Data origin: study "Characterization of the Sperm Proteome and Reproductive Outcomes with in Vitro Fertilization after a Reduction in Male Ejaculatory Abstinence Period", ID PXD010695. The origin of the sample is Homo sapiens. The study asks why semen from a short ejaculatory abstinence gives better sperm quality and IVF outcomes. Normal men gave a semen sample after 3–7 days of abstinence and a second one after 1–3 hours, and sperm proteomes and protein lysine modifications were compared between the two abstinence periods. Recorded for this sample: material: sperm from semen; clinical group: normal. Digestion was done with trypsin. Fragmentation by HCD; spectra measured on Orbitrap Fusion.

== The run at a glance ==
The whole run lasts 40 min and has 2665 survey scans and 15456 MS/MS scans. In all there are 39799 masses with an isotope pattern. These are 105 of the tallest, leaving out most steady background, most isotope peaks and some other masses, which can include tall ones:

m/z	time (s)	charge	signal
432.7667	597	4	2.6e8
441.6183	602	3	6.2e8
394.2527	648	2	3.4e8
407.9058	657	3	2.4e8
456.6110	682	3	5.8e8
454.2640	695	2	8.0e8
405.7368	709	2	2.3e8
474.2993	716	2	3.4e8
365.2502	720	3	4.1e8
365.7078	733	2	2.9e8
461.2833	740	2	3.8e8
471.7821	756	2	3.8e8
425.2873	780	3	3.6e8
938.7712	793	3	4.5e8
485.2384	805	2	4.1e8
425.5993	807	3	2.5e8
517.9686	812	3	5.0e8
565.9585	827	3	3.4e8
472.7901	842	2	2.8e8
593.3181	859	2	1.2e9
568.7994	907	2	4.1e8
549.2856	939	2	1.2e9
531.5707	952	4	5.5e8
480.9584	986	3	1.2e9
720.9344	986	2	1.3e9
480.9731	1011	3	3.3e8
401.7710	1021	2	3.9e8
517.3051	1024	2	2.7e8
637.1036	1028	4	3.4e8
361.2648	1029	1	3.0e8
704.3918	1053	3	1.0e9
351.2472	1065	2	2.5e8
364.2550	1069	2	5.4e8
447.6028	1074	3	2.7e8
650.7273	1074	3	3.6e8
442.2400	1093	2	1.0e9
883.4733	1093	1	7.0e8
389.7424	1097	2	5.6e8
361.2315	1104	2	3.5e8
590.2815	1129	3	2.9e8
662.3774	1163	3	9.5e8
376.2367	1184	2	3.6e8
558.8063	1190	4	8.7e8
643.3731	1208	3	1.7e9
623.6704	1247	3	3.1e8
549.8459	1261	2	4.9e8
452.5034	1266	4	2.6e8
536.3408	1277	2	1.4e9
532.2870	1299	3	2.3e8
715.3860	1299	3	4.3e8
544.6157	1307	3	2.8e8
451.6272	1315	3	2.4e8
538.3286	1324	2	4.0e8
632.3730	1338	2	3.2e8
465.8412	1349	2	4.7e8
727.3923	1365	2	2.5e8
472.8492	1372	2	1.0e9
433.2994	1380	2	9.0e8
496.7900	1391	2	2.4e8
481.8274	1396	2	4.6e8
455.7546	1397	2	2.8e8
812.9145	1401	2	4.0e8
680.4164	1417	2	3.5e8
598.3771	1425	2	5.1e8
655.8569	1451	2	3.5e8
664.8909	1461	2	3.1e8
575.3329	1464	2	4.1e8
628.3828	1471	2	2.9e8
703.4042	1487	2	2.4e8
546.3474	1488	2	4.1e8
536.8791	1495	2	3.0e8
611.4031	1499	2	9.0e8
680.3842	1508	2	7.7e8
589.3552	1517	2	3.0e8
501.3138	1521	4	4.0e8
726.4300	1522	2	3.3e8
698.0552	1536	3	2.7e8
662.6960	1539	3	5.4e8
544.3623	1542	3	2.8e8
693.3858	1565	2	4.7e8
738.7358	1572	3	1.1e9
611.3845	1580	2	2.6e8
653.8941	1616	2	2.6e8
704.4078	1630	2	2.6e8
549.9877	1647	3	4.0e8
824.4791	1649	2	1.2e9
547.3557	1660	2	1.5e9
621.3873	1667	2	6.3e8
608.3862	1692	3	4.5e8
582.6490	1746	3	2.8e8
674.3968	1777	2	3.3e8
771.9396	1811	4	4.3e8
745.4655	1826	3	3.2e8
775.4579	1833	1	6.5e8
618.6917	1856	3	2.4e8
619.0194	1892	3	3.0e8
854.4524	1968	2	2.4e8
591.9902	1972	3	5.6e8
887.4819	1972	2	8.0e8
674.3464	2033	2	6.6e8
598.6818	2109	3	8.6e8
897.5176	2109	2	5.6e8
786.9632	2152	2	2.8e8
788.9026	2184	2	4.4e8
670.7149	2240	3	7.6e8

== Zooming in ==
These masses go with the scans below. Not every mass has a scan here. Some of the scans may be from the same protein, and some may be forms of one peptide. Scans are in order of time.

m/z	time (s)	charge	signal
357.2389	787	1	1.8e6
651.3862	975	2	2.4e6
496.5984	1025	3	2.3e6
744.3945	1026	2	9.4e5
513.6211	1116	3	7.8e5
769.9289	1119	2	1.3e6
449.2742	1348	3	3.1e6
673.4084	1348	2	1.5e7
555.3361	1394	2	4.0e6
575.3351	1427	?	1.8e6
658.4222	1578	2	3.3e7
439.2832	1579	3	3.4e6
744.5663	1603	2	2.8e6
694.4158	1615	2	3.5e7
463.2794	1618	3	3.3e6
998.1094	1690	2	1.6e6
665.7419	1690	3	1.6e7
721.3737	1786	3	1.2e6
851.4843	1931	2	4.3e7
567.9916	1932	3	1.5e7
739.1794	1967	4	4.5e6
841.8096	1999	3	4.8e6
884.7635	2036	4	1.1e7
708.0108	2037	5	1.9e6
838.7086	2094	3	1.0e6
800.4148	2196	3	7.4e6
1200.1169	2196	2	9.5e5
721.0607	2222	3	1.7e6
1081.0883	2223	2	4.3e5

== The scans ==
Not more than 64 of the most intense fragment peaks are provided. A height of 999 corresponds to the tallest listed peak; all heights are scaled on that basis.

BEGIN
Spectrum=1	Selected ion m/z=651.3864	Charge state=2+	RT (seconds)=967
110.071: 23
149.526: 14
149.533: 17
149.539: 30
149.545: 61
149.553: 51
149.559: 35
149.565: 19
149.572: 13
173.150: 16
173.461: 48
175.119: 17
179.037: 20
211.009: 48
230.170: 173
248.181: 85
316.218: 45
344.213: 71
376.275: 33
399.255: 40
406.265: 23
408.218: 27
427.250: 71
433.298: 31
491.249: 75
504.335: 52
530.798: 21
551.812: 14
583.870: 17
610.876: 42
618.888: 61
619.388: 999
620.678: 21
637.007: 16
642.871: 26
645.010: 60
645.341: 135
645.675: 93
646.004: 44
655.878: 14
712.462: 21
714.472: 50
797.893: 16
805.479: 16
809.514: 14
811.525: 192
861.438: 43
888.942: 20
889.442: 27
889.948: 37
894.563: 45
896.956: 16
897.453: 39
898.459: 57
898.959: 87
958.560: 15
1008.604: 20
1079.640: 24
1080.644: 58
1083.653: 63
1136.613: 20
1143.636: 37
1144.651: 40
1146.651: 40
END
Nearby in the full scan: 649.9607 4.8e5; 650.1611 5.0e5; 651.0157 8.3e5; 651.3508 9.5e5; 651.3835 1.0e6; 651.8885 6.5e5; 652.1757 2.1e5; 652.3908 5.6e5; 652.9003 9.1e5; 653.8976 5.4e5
Fragment annotation:
mz,ion
376.275,y1
433.298,y2
504.335,y3
714.472,y5
811.525,y6
406.265,y6++
958.560,y7
344.213,b1
491.249,b2
894.563,y7-CH4SO
427.250,b2-CH4SO
805.479,b6-CH4SO
316.218,a1
619.388,p-CH4SO++
642.871,p-NH3++
230.170,intact tag
Putative peptide: [TMT6plex]-NM[Oxidation]PPIAGK[TMT6plex] (99%)
From: Dynein axonemal heavy chain 8 (DNAH8, Q96JB1)

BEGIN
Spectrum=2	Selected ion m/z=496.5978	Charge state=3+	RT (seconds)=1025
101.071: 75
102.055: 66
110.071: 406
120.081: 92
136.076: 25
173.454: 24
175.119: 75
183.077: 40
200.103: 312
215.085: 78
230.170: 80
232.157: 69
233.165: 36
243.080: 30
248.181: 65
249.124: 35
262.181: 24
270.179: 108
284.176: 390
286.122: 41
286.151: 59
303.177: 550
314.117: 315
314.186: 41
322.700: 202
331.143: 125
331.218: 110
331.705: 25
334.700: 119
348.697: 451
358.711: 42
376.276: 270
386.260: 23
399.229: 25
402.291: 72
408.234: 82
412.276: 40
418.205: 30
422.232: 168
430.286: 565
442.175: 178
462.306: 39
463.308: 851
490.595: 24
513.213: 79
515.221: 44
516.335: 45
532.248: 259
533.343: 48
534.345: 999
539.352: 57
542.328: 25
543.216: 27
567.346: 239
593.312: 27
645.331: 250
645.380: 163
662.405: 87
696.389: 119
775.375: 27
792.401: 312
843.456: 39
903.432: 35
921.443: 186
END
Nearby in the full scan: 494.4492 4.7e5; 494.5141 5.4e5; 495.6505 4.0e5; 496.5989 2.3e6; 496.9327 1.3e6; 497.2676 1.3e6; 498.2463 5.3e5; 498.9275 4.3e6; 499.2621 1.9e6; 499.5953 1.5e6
Fragment annotation:
mz,ion
175.119,y1
303.177,y2
418.205,y3
532.248,y4
645.331,y5
792.401,y6
921.443,y7
331.218,b1
430.286,b2
567.346,b3
284.176,b3++
696.389,b4
348.697,b4++
843.456,b5
422.232,b5++
593.312,b8++
286.151,y2-NH3
515.221,y4-NH3
775.375,y6-NH3
903.432,y7-H2O
412.276,b2-H2O
402.291,a2
539.352,a3
490.595,p-H2O+++
101.071,imm Q
102.055,imm E
110.071,imm H
120.081,imm F
230.170,intact tag
Putative peptide: [TMT6plex]-TVHEFINDQR (99%)
From: Coiled-coil domain-containing protein 38 (CCDC38, Q502W7)

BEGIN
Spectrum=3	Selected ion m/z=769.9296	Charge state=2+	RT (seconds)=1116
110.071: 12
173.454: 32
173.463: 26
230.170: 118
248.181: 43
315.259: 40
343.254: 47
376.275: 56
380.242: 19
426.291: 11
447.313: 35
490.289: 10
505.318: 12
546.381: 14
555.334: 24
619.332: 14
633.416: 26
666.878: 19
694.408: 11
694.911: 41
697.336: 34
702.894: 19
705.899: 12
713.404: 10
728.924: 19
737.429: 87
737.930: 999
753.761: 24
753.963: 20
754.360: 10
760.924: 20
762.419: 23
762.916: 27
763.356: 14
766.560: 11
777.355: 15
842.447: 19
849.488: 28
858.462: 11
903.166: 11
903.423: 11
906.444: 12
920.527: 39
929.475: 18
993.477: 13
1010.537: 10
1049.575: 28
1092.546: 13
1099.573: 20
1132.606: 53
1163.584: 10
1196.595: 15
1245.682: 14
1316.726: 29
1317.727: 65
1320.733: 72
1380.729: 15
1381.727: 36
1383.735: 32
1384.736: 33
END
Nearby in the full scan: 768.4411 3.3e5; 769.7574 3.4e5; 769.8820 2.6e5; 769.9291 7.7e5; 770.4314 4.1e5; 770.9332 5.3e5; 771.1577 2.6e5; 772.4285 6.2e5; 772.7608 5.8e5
Fragment annotation:
mz,ion
376.275,y1
447.313,y2
546.381,y3
633.416,y4
849.488,y6
920.527,y7
1049.575,y8
1196.595,y9
343.254,b1
490.289,b2
619.332,b3
906.444,b6
993.477,b7
1092.546,b8
1163.584,b9
1132.606,y9-CH4SO
426.291,b2-CH4SO
555.334,b3-CH4SO
713.404,b5-CH4SO
842.447,b6-CH4SO
929.475,b7-CH4SO
315.259,a1
737.930,p-CH4SO++
760.924,p-H2O++
230.170,intact tag
Putative peptide: [TMT6plex]-LM[Oxidation]EASESVAK[TMT6plex] (99%)
From: Dynein axonemal heavy chain 8 (DNAH8, Q96JB1)

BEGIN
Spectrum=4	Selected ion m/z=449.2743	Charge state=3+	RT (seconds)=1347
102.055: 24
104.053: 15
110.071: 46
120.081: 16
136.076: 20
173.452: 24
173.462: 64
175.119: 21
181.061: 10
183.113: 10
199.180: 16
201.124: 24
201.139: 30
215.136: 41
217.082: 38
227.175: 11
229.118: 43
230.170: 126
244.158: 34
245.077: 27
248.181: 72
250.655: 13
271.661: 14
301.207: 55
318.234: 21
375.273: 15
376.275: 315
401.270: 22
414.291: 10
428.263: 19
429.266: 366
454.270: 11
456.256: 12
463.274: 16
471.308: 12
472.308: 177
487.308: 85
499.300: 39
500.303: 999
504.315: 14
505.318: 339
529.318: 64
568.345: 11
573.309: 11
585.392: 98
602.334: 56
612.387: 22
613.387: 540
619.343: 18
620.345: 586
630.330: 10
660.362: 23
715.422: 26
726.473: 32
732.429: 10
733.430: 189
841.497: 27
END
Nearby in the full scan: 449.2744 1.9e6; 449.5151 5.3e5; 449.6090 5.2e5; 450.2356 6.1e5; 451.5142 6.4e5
Fragment annotation:
mz,ion
376.275,y1
505.318,y2
620.345,y3
733.430,y4
301.207,b1
429.266,b2
500.303,b3
613.387,b4
726.473,b5
841.497,b6
487.308,y2-H2O
244.158,y2-H2O++
602.334,y3-H2O
715.422,y4-H2O
401.270,a2
472.308,a3
585.392,a4
199.180,internal LL-CO
201.124,internal LD-CO
217.082,internal DE-CO
227.175,internal LL
229.118,internal LD
245.077,internal DE
102.055,imm E
230.170,intact tag
Putative peptide: [TMT6plex]-AQALLDEK[TMT6plex] (99%)
From: Dynein axonemal heavy chain 8 (DNAH8, Q96JB1)

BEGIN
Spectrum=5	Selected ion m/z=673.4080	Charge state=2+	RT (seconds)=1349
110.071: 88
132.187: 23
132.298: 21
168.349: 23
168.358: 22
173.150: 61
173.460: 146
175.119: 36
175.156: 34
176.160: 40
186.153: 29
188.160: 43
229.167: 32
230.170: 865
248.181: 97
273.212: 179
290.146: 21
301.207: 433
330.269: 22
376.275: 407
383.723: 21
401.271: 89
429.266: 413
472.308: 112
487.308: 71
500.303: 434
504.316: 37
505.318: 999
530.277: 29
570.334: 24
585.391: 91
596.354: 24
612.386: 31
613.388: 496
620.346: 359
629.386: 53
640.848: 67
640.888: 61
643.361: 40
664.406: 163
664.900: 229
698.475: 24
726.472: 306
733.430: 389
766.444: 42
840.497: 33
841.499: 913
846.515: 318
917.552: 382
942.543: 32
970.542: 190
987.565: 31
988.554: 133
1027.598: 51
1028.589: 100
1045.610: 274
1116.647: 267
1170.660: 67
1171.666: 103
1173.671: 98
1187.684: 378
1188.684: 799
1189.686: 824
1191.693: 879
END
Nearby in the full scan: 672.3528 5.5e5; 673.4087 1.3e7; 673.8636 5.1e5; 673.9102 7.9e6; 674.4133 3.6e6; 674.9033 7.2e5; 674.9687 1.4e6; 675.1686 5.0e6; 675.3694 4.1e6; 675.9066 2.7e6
Same neutral mass as scan 4, in a different charge state and at about the same time. Recurring here: that scan's b3, b4, b5, b6, y1, y2, y3 and y4.
Fragment annotation:
mz,ion
376.275,y1
505.318,y2
620.346,y3
733.430,y4
846.515,y5
917.552,y6
1045.610,y7
301.207,b1
429.266,b2
500.303,b3
613.388,b4
726.472,b5
841.499,b6
970.542,b7
487.308,y2-H2O
1027.598,y7-H2O
1028.589,y7-NH3
273.212,a1
401.271,a2
472.308,a3
585.391,a4
698.475,a5
942.543,a7
664.406,p-H2O++
664.900,p-NH3++
230.170,intact tag
Putative peptide: [TMT6plex]-AQALLDEK[TMT6plex] (99%)
From: Dynein axonemal heavy chain 8 (DNAH8, Q96JB1)

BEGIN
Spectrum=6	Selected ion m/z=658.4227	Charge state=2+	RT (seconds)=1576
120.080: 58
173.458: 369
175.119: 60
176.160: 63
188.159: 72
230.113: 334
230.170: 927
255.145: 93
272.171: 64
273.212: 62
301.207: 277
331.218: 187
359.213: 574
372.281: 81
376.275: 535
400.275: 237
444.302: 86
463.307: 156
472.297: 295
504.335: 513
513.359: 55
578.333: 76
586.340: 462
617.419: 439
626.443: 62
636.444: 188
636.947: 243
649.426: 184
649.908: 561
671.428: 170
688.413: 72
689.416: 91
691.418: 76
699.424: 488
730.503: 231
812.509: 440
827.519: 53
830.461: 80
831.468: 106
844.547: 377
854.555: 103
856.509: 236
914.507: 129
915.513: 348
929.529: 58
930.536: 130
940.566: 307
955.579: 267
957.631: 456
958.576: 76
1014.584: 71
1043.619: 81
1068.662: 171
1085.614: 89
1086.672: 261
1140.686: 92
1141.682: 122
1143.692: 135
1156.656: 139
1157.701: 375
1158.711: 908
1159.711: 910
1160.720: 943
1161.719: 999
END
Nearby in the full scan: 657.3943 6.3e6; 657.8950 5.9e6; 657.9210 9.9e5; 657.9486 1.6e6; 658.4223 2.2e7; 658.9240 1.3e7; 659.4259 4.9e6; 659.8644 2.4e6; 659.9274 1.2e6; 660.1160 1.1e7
Fragment annotation:
mz,ion
376.275,y1
504.335,y2
617.419,y3
730.503,y4
844.547,y5
957.631,y6
359.213,b1
472.297,b2
586.340,b3
699.424,b4
812.509,b5
940.566,b6
827.519,y5-NH3
331.218,a1
444.302,a2
671.428,a4
649.908,p-NH3++
230.170,intact tag
Putative peptide: [TMT6plex]-ELNLLQK[TMT6plex] (99%)
From: Dynein axonemal heavy chain 8 (DNAH8, Q96JB1)
Further peaks fit a co-eluting peptide: [TMT6plex]-AVPEGFVIPR [z=2] - y1 175.119, y2 272.171, b2 400.275, y6 688.413, b6 830.461, y8 914.507, b7 929.529

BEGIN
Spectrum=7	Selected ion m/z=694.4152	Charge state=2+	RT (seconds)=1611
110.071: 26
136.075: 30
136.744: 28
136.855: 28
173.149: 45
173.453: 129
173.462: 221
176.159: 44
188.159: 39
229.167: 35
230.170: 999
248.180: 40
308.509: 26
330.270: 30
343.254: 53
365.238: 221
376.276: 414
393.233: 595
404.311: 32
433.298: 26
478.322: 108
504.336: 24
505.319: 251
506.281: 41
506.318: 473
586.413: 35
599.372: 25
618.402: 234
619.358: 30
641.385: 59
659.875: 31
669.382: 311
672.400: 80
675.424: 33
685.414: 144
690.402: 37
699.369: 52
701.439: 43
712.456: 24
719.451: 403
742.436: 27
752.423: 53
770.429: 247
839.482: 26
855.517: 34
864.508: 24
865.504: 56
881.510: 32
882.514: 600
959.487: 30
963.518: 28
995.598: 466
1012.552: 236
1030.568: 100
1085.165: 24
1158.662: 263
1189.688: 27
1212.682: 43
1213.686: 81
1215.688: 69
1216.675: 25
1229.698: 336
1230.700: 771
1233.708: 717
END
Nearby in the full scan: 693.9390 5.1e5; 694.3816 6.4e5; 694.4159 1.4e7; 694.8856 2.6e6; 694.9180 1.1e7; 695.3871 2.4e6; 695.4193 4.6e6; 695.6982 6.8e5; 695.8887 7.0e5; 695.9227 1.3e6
Fragment annotation:
mz,ion
376.276,y1
505.319,y2
618.402,y3
719.451,y4
882.514,y5
995.598,y6
393.233,b1
506.318,b2
669.382,b3
770.429,b4
1012.552,b6
701.439,y4-H2O
864.508,y5-H2O
752.423,b4-H2O
865.504,b5-H2O
365.238,a1
478.322,a2
641.385,a3
742.436,a4
685.414,p-H2O++
136.075,imm Y
230.170,intact tag
Putative peptide: [TMT6plex]-YLYTLEK[TMT6plex] (99%)
From: Dynein axonemal heavy chain 8 (DNAH8, Q96JB1) (or a close relative)

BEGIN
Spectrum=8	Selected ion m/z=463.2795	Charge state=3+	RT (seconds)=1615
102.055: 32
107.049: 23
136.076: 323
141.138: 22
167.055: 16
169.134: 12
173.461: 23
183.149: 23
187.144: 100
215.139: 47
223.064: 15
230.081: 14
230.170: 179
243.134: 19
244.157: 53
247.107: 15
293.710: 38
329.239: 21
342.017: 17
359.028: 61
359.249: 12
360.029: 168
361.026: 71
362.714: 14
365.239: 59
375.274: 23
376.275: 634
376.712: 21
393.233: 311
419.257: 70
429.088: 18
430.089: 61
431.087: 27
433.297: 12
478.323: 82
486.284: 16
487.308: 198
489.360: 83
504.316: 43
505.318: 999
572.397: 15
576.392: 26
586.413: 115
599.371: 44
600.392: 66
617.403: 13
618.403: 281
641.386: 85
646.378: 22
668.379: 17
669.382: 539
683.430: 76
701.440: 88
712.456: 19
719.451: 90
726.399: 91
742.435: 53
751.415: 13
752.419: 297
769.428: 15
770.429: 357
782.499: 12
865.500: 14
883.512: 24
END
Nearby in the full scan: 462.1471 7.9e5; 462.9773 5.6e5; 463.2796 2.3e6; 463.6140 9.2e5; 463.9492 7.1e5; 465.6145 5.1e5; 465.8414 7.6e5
Same neutral mass as scan 7, in a different charge state and at about the same time. The peaks in common include that scan's b1, b3, b4, y1, y2, y3 and y4.
Fragment annotation:
mz,ion
376.275,y1
505.318,y2
618.403,y3
719.451,y4
393.233,b1
669.382,b3
770.429,b4
883.512,b5
359.249,y1-NH3
487.308,y2-H2O
244.157,y2-H2O++
600.392,y3-H2O
701.440,y4-H2O
752.419,b4-H2O
865.500,b5-H2O
365.239,a1
478.323,a2
641.386,a3
742.435,a4
187.144,internal TL-CO
215.139,internal TL
243.134,internal LE
102.055,imm E
136.076,imm Y
230.170,intact tag
Putative peptide: [TMT6plex]-YLYTLEK[TMT6plex] (95%)
From: Dynein axonemal heavy chain 8 (DNAH8, Q96JB1) (or a close relative)

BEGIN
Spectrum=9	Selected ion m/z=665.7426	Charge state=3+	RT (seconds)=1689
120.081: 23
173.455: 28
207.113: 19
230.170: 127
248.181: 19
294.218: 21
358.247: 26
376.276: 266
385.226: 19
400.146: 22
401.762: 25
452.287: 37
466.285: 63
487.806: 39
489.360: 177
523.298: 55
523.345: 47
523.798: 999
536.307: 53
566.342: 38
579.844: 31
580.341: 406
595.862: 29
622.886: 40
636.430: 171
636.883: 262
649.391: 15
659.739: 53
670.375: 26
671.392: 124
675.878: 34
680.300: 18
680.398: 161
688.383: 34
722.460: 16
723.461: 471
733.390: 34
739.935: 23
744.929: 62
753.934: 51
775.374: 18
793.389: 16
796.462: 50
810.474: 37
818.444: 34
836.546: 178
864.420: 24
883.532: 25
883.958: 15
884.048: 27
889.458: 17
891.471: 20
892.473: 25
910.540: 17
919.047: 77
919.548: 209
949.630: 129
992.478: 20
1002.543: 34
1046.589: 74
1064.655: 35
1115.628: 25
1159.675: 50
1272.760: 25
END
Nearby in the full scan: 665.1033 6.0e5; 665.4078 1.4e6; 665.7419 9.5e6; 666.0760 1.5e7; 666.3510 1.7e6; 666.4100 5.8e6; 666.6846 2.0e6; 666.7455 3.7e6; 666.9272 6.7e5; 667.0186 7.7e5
Fragment annotation:
mz,ion
376.276,y1
489.360,y2
636.430,y3
723.461,y4
836.546,y5
949.630,y6
1064.655,y7
294.218,b1++
358.247,b2++
401.762,b3++
466.285,b4++
1046.589,b5
523.798,b5++
1159.675,b6
580.341,b6++
1272.760,b7
636.883,b7++
680.398,b8++
753.934,b9++
810.474,b10++
671.392,b8-H2O++
744.929,b9-H2O++
659.739,p-H2O+++
120.081,imm F
230.170,intact tag
Putative peptide: [TMT6plex]-K[TMT6plex]QSEDIISFIK[TMT6plex] (99%)
From: Dynein axonemal heavy chain 8 (DNAH8, Q96JB1)

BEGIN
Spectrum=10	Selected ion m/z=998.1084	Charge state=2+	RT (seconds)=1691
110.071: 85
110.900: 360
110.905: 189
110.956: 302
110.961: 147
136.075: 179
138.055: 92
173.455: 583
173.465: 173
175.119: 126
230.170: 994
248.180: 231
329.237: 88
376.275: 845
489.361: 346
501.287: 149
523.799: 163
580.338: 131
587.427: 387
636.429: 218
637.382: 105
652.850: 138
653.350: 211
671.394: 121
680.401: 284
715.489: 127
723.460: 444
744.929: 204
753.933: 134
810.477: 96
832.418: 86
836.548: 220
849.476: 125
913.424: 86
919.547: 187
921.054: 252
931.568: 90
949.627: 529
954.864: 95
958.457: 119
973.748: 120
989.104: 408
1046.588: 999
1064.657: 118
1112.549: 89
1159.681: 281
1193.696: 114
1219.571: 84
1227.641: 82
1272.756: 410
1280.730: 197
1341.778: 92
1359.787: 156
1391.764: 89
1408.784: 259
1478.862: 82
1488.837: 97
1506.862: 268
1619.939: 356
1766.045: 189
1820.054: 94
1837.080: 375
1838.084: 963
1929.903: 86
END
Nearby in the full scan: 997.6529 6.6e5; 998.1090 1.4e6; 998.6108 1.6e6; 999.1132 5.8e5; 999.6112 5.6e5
The same neutral mass as scan 9, at another charge and at about the same time. Recurring here: scan 9's b10++, y1, y2, y3, y4, y5, y6 and y7.
Fragment annotation:
mz,ion
376.275,y1
489.361,y2
636.429,y3
723.460,y4
836.548,y5
949.627,y6
1064.657,y7
1193.696,y8
1280.730,y9
1408.784,y10
587.427,b1
715.489,b2
931.568,b4
1046.588,b5
523.799,b5++
1159.681,b6
580.338,b6++
1272.756,b7
1359.787,b8
680.401,b8++
1506.862,b9
753.933,b9++
1619.939,b10
810.477,b10++
1391.764,y10-NH3
1341.778,b8-H2O
671.394,b8-H2O++
1488.837,b9-H2O
744.929,b9-H2O++
1478.862,a9
989.104,p-H2O++
230.170,intact tag
Putative peptide: [TMT6plex]-K[TMT6plex]QSEDIISFIK[TMT6plex] (99%)
From: Dynein axonemal heavy chain 8 (DNAH8, Q96JB1)

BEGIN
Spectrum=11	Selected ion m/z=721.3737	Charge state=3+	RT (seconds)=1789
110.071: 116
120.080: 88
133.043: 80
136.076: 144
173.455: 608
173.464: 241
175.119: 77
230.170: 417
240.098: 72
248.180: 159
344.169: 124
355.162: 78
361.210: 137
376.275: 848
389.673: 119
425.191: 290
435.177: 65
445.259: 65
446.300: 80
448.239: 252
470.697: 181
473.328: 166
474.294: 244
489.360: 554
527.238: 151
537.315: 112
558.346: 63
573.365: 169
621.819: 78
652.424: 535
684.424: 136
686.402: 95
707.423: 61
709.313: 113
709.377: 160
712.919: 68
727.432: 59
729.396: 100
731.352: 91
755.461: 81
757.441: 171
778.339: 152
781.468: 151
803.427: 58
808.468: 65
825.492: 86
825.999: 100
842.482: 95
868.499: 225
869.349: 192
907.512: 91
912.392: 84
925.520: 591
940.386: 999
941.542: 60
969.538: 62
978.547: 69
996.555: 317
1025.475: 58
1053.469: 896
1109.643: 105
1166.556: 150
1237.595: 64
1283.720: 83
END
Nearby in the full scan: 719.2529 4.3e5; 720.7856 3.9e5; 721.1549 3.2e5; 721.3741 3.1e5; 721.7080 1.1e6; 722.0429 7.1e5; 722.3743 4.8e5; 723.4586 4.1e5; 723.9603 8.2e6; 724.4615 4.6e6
Fragment annotation:
mz,ion
376.275,y1
489.360,y2
652.424,y3
781.468,y4
868.499,y5
925.520,y6
996.555,y7
1109.643,y8
448.239,b1
709.313,b3
869.349,b4
940.386,b5
1053.469,b6
1166.556,b7
1237.595,b8
907.512,y6-H2O
978.547,y7-H2O
912.392,a5
1025.475,a6
133.043,imm C(cam)
136.076,imm Y
230.170,intact tag
Putative peptide: [TMT6plex]-W[Dioxidation]TC[Carbamidomethyl]C[Carbamidomethyl]ALLAGSEYLK[TMT6plex] (90%)
From: Eukaryotic translation initiation factor 3 subunit D (EIF3D, O15371)

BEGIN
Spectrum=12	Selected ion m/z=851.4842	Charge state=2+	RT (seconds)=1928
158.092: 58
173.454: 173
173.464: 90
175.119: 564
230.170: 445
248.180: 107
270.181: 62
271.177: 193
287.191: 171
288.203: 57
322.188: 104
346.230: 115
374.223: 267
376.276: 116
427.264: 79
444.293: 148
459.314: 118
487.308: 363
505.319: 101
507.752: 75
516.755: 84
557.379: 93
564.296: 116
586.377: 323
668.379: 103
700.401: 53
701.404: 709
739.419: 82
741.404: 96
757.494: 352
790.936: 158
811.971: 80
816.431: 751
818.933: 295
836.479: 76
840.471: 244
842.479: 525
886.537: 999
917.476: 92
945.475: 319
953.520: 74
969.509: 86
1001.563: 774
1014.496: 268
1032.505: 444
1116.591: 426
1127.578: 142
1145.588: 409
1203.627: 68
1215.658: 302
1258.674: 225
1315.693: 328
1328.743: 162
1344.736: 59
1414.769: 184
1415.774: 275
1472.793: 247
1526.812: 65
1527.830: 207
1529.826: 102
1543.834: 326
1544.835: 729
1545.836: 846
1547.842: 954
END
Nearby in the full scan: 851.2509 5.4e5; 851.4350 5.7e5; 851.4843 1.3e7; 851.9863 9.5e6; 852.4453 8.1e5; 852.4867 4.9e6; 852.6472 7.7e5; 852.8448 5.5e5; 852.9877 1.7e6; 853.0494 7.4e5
Fragment annotation:
mz,ion
175.119,y1
288.203,y2
444.293,y4
557.379,y5
757.494,y7
886.537,y8
1001.563,y9
1116.591,y10
1215.658,y11
1328.743,y12
1415.774,y13
287.191,b1
374.223,b2
487.308,b3
586.377,b4
701.404,b5
816.431,b6
945.475,b7
1032.505,b8
1145.588,b9
1258.674,b10
1315.693,b11
1414.769,b12
158.092,y1-NH3
271.177,y2-NH3
427.264,y4-NH3
1014.496,b8-H2O
1127.578,b9-H2O
346.230,a2
459.314,a3
917.476,a7
842.479,p-H2O++
270.181,internal IGV
230.170,intact tag
Putative peptide: [TMT6plex]-GSLVDDESLIGVLR (99%)
From: Dynein axonemal heavy chain 8 (DNAH8, Q96JB1)

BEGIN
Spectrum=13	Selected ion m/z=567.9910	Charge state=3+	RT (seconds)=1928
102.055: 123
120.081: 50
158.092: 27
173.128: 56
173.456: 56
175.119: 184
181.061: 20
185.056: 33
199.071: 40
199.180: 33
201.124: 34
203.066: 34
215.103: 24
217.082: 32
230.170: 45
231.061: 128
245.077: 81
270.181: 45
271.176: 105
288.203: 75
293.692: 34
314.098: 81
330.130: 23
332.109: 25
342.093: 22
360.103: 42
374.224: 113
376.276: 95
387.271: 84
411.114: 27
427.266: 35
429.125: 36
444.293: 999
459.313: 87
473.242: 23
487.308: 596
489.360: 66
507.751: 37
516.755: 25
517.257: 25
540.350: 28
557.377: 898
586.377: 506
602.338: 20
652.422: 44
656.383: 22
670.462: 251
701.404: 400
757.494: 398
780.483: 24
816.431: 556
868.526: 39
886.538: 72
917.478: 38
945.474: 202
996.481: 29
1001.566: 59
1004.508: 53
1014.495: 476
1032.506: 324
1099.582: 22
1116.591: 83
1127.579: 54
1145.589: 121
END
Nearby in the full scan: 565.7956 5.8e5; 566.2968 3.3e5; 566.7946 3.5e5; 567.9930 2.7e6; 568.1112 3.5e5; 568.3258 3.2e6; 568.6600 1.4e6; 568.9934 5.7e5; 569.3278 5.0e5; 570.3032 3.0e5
Same neutral mass as scan 12, in a different charge state and at about the same time. Shared peaks include scan 12's y1, y2, y4, y5, y7, y8, y9 and y10.
Fragment annotation:
mz,ion
175.119,y1
288.203,y2
387.271,y3
444.293,y4
557.377,y5
670.462,y6
757.494,y7
886.538,y8
1001.566,y9
1116.591,y10
374.224,b2
487.308,b3
586.377,b4
701.404,b5
816.431,b6
945.474,b7
1032.506,b8
1145.589,b9
158.092,y1-NH3
271.176,y2-NH3
427.266,y4-NH3
540.350,y5-NH3
868.526,y8-H2O
1014.495,b8-H2O
1127.579,b9-H2O
459.313,a3
917.478,a7
1004.508,a8
173.128,internal SL-CO
199.071,internal ES-H2O
201.124,internal SL
203.066,internal DD-CO
215.103,internal VD
217.082,internal ES
231.061,internal DD
245.077,internal DE
270.181,internal IGV
314.098,internal DES-H2O
330.130,internal VDD
332.109,internal DES
342.093,internal DDE-H2O
360.103,internal DDE
102.055,imm E
230.170,intact tag
Putative peptide: [TMT6plex]-GSLVDDESLIGVLR (99%)
From: Dynein axonemal heavy chain 8 (DNAH8, Q96JB1)

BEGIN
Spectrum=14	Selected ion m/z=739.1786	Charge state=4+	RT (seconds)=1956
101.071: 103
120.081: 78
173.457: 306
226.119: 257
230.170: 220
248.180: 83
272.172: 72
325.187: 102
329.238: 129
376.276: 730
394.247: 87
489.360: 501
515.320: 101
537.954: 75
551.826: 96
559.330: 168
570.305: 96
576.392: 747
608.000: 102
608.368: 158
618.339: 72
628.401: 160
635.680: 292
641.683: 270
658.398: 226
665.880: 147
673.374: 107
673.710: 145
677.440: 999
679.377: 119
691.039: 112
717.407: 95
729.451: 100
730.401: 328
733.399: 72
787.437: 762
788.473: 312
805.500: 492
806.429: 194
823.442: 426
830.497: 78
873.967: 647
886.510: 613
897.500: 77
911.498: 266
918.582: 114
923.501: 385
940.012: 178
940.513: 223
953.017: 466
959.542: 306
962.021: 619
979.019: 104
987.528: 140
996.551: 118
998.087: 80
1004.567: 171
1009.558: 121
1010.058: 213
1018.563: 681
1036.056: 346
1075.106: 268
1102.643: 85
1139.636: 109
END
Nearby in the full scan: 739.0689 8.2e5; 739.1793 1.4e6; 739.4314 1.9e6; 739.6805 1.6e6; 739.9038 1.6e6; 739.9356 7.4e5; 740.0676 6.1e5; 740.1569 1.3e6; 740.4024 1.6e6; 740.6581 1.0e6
Fragment annotation:
mz,ion
376.276,y1
489.360,y2
576.392,y3
677.440,y4
805.500,y5
918.582,y6
998.087,y15++
329.238,b1
515.320,b2
628.401,b3
729.451,b4
830.497,b5
959.542,b6
806.429,b11++
537.954,b11+++
570.305,b12+++
911.498,b13++
608.000,b13+++
962.021,b14++
641.683,b14+++
1018.563,b15++
679.377,b15+++
1075.106,b16++
788.473,y5-NH3
394.247,y5-H2O++
953.017,b14-H2O++
1009.558,b15-H2O++
1010.058,b15-NH3++
101.071,imm Q
120.081,imm F
230.170,intact tag
Putative peptide: [TMT6plex]-VWITTEPHDRFPITLLQTSLK[TMT6plex] (99%)
From: Dynein axonemal heavy chain 8 (DNAH8, Q96JB1)

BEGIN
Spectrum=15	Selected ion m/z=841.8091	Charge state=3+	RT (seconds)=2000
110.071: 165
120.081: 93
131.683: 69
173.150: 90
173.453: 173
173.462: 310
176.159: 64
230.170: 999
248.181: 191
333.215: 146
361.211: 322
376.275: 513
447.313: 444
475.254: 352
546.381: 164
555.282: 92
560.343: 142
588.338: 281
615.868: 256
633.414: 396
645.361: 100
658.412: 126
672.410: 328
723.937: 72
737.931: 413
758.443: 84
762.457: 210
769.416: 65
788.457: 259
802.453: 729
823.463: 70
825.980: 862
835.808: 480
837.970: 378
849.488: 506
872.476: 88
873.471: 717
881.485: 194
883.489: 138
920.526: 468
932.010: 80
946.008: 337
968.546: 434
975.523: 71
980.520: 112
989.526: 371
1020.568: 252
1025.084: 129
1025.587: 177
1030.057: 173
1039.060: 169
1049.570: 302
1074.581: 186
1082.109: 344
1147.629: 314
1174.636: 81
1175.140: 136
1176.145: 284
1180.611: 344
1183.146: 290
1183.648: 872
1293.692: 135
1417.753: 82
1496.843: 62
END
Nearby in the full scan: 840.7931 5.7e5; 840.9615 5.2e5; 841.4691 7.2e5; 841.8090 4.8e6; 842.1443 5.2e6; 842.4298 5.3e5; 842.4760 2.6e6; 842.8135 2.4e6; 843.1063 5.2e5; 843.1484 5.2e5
Relative to scan 3, the neutral mass is about 984.56 Da heavier. Recurring here: scan 3's y1, y2, y3, y4, y6, y7 and y8.
Fragment annotation:
mz,ion
376.275,y1
447.313,y2
546.381,y3
633.414,y4
762.457,y5
849.488,y6
920.526,y7
1049.570,y8
1180.611,y9
1293.692,y10
825.980,y11++
883.489,y12++
968.546,y14++
1025.084,y15++
1082.109,y16++
361.211,b1
475.254,b2
588.338,b3
645.361,b4
758.443,b5
873.471,b6
615.868,b7++
672.410,b8++
737.931,b9++
802.453,b10++
837.970,b11++
881.485,b12++
946.008,b13++
989.526,b14++
1039.060,b15++
1074.581,b16++
872.476,b12-H2O++
980.520,b14-H2O++
1030.057,b15-H2O++
333.215,a1
560.343,a3
835.808,p-H2O+++
230.170,intact tag
1025.587,y15++ isotope
Putative peptide: [TMT6plex]-MNIGLDK[TMT6plex]LMEASESVAK[TMT6plex] (99%)
From: Dynein axonemal heavy chain 8 (DNAH8, Q96JB1)

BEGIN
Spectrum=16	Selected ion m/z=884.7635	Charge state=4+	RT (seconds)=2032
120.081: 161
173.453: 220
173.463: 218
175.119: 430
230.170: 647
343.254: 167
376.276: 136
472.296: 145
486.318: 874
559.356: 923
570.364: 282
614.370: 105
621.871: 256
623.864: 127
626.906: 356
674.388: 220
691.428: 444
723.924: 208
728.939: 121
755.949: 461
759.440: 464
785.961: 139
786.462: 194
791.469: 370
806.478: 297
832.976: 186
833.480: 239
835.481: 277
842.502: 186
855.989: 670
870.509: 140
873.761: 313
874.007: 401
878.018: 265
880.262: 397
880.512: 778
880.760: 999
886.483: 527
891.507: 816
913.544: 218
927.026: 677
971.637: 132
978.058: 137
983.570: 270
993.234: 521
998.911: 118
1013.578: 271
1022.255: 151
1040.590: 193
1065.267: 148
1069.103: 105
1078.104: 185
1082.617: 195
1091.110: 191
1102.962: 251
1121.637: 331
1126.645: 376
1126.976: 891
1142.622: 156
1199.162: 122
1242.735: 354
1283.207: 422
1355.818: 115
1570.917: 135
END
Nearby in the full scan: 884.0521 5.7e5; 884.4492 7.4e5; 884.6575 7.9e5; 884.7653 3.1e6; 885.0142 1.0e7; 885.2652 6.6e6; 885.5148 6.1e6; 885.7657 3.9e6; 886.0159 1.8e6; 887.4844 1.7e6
Fragment annotation:
mz,ion
175.119,y1
559.356,y5
674.388,y6
1242.735,y9
621.871,y9++
1355.818,y10
728.939,y11++
1570.917,y12
785.961,y12++
842.502,y13++
878.018,y14++
913.544,y15++
978.058,y16++
1013.578,y17++
1078.104,y18++
1142.622,y19++
1199.162,y20++
1283.207,y22++
1022.255,y25+++
1065.267,y26+++
343.254,b1
472.296,b2
614.370,b4
971.637,b5
486.318,b5++
570.364,b7++
626.906,b8++
691.428,b9++
755.949,b10++
791.469,b11++
855.989,b12++
891.507,b13++
927.026,b14++
983.570,b15++
1040.590,b16++
1091.110,b17++
993.234,b22+++
1069.103,y18-H2O++
880.262,p-H2O++++
880.512,p-NH3++++
230.170,intact tag
786.462,y12++ isotope
880.760,p-NH3++++ isotope
Putative peptide: [TMT6plex]-LEAAK[TMT6plex]PALEEAEAALNTIK[TMT6plex]PNDIATVR (98%)
From: Dynein axonemal heavy chain 8 (DNAH8, Q96JB1)

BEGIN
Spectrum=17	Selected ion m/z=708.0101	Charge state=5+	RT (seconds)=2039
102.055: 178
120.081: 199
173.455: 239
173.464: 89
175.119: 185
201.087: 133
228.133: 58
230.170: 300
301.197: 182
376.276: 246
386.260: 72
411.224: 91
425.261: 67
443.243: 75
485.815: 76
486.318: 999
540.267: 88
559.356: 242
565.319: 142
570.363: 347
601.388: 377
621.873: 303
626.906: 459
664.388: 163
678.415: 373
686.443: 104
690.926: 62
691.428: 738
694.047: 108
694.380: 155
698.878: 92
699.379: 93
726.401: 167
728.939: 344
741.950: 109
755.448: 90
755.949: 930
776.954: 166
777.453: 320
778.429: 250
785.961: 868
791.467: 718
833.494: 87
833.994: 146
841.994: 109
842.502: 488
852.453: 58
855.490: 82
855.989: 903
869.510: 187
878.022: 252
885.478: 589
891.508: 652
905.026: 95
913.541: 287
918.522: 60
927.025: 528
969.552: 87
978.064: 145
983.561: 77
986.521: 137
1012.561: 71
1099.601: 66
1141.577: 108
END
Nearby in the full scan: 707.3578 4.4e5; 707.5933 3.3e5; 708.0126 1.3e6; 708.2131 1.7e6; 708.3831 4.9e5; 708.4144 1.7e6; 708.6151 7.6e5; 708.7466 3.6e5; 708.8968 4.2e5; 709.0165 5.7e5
The same neutral mass as scan 16, in a different charge state and at about the same time. Recurring here: scan 16's y5, y9++, y11++, y12++, y13++, y14++, y15++ and y16++.
Fragment annotation:
mz,ion
175.119,y1
559.356,y5
885.478,y8
443.243,y8++
621.873,y9++
678.415,y10++
728.939,y11++
785.961,y12++
842.502,y13++
878.022,y14++
913.541,y15++
978.064,y16++
486.318,b5++
570.363,b7++
626.906,b8++
691.428,b9++
755.949,b10++
791.467,b11++
855.989,b12++
891.508,b13++
927.025,b14++
983.561,b15++
776.954,y12-H2O++
777.453,y12-NH3++
833.494,y13-H2O++
833.994,y13-NH3++
869.510,y14-NH3++
905.026,y15-NH3++
969.552,y16-NH3++
201.087,internal EA
228.133,internal LN
411.224,internal PALE
540.267,internal PALEE
686.443,internal NTIK[TMT6plex]
102.055,imm E
230.170,intact tag
Putative peptide: [TMT6plex]-LEAAK[TMT6plex]PALEEAEAALNTIK[TMT6plex]PNDIATVR (99%)
From: Dynein axonemal heavy chain 8 (DNAH8, Q96JB1)

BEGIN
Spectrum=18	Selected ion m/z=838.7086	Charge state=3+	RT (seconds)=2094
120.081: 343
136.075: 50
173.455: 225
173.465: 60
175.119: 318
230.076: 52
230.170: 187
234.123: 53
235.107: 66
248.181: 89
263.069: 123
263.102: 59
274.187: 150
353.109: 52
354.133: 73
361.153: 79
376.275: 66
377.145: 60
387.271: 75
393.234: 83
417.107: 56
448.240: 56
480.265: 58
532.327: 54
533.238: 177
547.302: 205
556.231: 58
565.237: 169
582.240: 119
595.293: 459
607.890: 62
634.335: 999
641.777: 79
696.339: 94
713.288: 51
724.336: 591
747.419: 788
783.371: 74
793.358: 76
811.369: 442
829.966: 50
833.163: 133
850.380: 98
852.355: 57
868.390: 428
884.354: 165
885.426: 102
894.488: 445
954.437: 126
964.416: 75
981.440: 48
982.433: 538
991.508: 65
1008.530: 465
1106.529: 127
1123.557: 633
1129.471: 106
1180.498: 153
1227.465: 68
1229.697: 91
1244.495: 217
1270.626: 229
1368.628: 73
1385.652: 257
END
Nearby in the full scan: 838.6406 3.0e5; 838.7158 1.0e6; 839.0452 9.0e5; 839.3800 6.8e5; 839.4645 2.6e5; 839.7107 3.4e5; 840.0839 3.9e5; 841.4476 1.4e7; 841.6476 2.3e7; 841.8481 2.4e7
Fragment annotation:
mz,ion
175.119,y1
274.187,y2
387.271,y3
547.302,y4
634.335,y5
747.419,y6
894.488,y7
1008.530,y8
1123.557,y9
1270.626,y10
1385.652,y11
393.234,b1
480.265,b2
595.293,b3
724.336,b4
811.369,b5
868.390,b6
982.433,b7
1129.471,b8
1244.495,b9
991.508,y8-NH3
1106.529,y9-NH3
1368.628,y11-NH3
793.358,b5-H2O
850.380,b6-H2O
964.416,b7-H2O
1180.498,b9-CH4SO
1227.465,b9-NH3
696.339,a4
783.371,a5
954.437,a7
230.076,internal DN
235.107,internal DF-CO
263.069,internal M[Oxidation]D
263.102,internal DF
361.153,internal ISC[Carbamidomethyl]
377.145,internal FDN
120.081,imm F
136.075,imm Y
230.170,intact tag
Putative peptide: [TMT6plex]-YSDESGNM[Oxidation]DFDNFISC[Carbamidomethyl]LVR (99%)
From: Calpain small subunit 1 (CAPNS1, P04632)

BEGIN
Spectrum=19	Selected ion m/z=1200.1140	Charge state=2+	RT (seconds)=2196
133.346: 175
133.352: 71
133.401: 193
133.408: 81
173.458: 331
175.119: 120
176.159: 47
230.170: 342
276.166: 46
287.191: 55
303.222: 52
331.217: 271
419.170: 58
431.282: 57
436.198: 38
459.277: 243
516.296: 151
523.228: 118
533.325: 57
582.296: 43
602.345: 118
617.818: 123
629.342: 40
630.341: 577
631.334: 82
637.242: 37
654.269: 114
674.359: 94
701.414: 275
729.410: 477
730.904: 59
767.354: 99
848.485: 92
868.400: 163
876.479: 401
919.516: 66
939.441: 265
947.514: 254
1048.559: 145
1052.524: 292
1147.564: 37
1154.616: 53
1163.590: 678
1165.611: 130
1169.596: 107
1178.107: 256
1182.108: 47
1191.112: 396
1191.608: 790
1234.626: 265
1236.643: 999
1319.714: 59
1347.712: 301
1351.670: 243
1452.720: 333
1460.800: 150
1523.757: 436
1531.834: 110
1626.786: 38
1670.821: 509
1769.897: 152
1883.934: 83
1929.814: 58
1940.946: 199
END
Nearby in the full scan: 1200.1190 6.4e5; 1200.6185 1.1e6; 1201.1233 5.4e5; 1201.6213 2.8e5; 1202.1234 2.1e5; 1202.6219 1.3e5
Fragment annotation:
mz,ion
175.119,y1
276.166,y2
436.198,y3
523.228,y4
654.269,y5
767.354,y6
868.400,y7
939.441,y8
1052.524,y9
1165.611,y10
1236.643,y11
1351.670,y12
1452.720,y13
1523.757,y14
1670.821,y15
1769.897,y16
1883.934,y17
1940.946,y18
331.217,b1
459.277,b2
516.296,b3
630.341,b4
729.410,b5
876.479,b6
947.514,b7
1048.559,b8
1163.590,b9
1234.626,b10
1347.712,b11
1460.800,b12
1531.834,b13
419.170,y3-NH3
637.242,y5-NH3
303.222,a1
431.282,a2
602.345,a4
701.414,a5
848.485,a6
919.516,a7
1319.714,a11
1191.112,p-H2O++
1191.608,p-NH3++
230.170,intact tag
Putative peptide: [TMT6plex]-TQGNVFATDAILATLMSC[Carbamidomethyl]TR (99%)
From: Eukaryotic translation initiation factor 3 subunit D (EIF3D, O15371)

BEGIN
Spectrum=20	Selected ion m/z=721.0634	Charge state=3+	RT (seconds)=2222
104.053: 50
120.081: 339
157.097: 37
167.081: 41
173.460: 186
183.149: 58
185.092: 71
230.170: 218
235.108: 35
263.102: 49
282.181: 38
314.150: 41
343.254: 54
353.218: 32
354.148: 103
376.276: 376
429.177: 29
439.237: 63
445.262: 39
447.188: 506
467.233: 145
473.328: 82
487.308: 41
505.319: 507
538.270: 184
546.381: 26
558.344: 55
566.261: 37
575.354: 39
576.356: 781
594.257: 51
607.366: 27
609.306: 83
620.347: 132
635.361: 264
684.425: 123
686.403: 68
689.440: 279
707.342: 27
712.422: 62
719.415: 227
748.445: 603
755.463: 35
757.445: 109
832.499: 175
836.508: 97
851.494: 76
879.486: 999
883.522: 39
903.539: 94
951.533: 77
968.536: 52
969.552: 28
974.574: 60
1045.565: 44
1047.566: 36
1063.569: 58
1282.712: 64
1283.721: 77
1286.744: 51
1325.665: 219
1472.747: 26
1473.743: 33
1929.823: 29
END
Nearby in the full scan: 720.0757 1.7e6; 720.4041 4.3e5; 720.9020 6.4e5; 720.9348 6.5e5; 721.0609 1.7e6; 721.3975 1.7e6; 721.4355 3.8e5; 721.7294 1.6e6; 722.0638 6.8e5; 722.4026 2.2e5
Fragment annotation:
mz,ion
376.276,y1
505.319,y2
576.356,y3
689.440,y4
836.508,y5
951.533,y6
343.254,b1
635.361,b3
748.445,b4
879.486,b5
1063.569,b7
1325.665,b9
1472.747,b10
487.308,y2-H2O
558.344,y3-H2O
1045.565,b7-H2O
607.366,a3
851.494,a5
157.097,internal PS-CO
167.081,internal PS-H2O
185.092,internal PS
235.108,internal SF
263.102,internal FD
447.188,internal PSFD
594.257,internal PSFDF
707.342,internal PSFDFL
104.053,imm M
120.081,imm F
230.170,intact tag
1473.743,b10 isotope
Putative peptide: [TMT6plex]-IYELMPSFDFLAEK[TMT6plex] (99%)
From: Dynein axonemal heavy chain 8 (DNAH8, Q96JB1)
Further peaks fit a co-eluting peptide: [TMT6plex]-SQIQAPNPK[TMT6plex] [z=2] - b2 445.262, y2 473.328, y4 684.425, b4 686.403, y5 755.463, b5 757.445, y6 883.522, b7 968.536

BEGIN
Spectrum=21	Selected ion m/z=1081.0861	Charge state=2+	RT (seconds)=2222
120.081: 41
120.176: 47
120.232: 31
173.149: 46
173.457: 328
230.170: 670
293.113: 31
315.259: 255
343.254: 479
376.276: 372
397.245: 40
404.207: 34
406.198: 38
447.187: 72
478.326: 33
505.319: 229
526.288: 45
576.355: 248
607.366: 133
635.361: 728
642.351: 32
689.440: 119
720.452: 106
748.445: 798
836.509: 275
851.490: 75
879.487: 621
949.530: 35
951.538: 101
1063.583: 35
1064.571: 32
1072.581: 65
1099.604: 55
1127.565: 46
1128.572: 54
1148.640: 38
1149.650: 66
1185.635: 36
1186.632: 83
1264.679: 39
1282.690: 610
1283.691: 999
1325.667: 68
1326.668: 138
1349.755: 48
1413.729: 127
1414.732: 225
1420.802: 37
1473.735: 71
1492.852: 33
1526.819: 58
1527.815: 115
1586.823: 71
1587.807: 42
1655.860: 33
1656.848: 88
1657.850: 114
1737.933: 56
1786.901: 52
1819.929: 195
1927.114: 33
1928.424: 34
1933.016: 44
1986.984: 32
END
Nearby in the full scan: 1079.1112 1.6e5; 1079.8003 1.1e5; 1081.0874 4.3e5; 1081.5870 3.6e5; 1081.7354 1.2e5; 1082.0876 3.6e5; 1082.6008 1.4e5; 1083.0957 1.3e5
The same neutral mass as scan 20, in a different charge state and at about the same time. Recurring here: that scan's b5, b9, y1, y2, y3, y4, y5 and y6.
Fragment annotation:
mz,ion
376.276,y1
505.319,y2
576.355,y3
689.440,y4
836.509,y5
951.538,y6
1185.635,y8
1282.690,y9
1413.729,y10
1526.819,y11
1655.860,y12
343.254,b1
635.361,b3
748.445,b4
879.487,b5
1325.667,b9
1656.848,b12
1264.679,y9-H2O
315.259,a1
478.326,a2
607.366,a3
720.452,a4
851.490,a5
1072.581,p-NH3++
293.113,internal YE
406.198,internal YEL
447.187,internal PSFD
120.081,imm F
230.170,intact tag
1657.850,b12 isotope
Putative peptide: [TMT6plex]-IYELMPSFDFLAEK[TMT6plex] (99%)
From: Dynein axonemal heavy chain 8 (DNAH8, Q96JB1)

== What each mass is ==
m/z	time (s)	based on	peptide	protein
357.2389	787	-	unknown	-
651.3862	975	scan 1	[TMT6plex]-NM[Oxidation]PPIAGK[TMT6plex]	DNAH8
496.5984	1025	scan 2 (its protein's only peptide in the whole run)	[TMT6plex]-TVHEFINDQR	CCDC38 (rests on one peptide)
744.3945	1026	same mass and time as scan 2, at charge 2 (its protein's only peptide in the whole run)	[TMT6plex]-TVHEFINDQR	CCDC38 (rests on one peptide)
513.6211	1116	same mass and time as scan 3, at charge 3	[TMT6plex]-LM[Oxidation]EASESVAK[TMT6plex]	DNAH8
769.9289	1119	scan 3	[TMT6plex]-LM[Oxidation]EASESVAK[TMT6plex]	DNAH8
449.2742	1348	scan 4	[TMT6plex]-AQALLDEK[TMT6plex]	DNAH8
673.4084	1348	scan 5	[TMT6plex]-AQALLDEK[TMT6plex]	DNAH8
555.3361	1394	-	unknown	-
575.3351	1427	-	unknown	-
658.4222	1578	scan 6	[TMT6plex]-ELNLLQK[TMT6plex]	DNAH8
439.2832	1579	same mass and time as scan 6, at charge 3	[TMT6plex]-ELNLLQK[TMT6plex]	DNAH8
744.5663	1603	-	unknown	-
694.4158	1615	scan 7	[TMT6plex]-YLYTLEK[TMT6plex]	DNAH8 (or a close relative)
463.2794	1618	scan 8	[TMT6plex]-YLYTLEK[TMT6plex]	DNAH8 (or a close relative)
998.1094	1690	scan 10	[TMT6plex]-K[TMT6plex]QSEDIISFIK[TMT6plex]	DNAH8
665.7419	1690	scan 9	[TMT6plex]-K[TMT6plex]QSEDIISFIK[TMT6plex]	DNAH8
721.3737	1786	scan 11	[TMT6plex]-W[Dioxidation]TC[Carbamidomethyl]C[Carbamidomethyl]ALLAGSEYLK[TMT6plex]	EIF3D
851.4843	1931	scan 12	[TMT6plex]-GSLVDDESLIGVLR	DNAH8
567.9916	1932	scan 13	[TMT6plex]-GSLVDDESLIGVLR	DNAH8
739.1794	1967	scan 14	[TMT6plex]-VWITTEPHDRFPITLLQTSLK[TMT6plex]	DNAH8
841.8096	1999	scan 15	[TMT6plex]-MNIGLDK[TMT6plex]LMEASESVAK[TMT6plex]	DNAH8
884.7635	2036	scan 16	[TMT6plex]-LEAAK[TMT6plex]PALEEAEAALNTIK[TMT6plex]PNDIATVR	DNAH8
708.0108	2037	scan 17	[TMT6plex]-LEAAK[TMT6plex]PALEEAEAALNTIK[TMT6plex]PNDIATVR	DNAH8
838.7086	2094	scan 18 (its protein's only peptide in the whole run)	[TMT6plex]-YSDESGNM[Oxidation]DFDNFISC[Carbamidomethyl]LVR	CAPNS1 (rests on one peptide)
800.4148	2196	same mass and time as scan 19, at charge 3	[TMT6plex]-TQGNVFATDAILATLMSC[Carbamidomethyl]TR	EIF3D
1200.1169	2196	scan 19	[TMT6plex]-TQGNVFATDAILATLMSC[Carbamidomethyl]TR	EIF3D
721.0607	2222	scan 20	[TMT6plex]-IYELMPSFDFLAEK[TMT6plex]	DNAH8
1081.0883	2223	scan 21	[TMT6plex]-IYELMPSFDFLAEK[TMT6plex]	DNAH8

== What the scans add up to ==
- Scans 1, 3, 4, 5, 6, 7, 8, 9, 10, 12, 13, 14, 15, 16, 17, 20 and 21: 11 peptides of Dynein axonemal heavy chain 8 (DNAH8, Q96JB1). These scans cover residues 236-242, 510-517, 874-884, 1274-1280, 2760-2773, 3067-3083, 3148-3174, 3311-3318, 3638-3651 and 3993-4013 of its 4490 residues. 1 of the peptides could also come from a close relative.
- Scans 11 and 19: 2 peptides of Eukaryotic translation initiation factor 3 subunit D (EIF3D, O15371). These scans cover residues 241-260 and 435-448 of its 548 residues.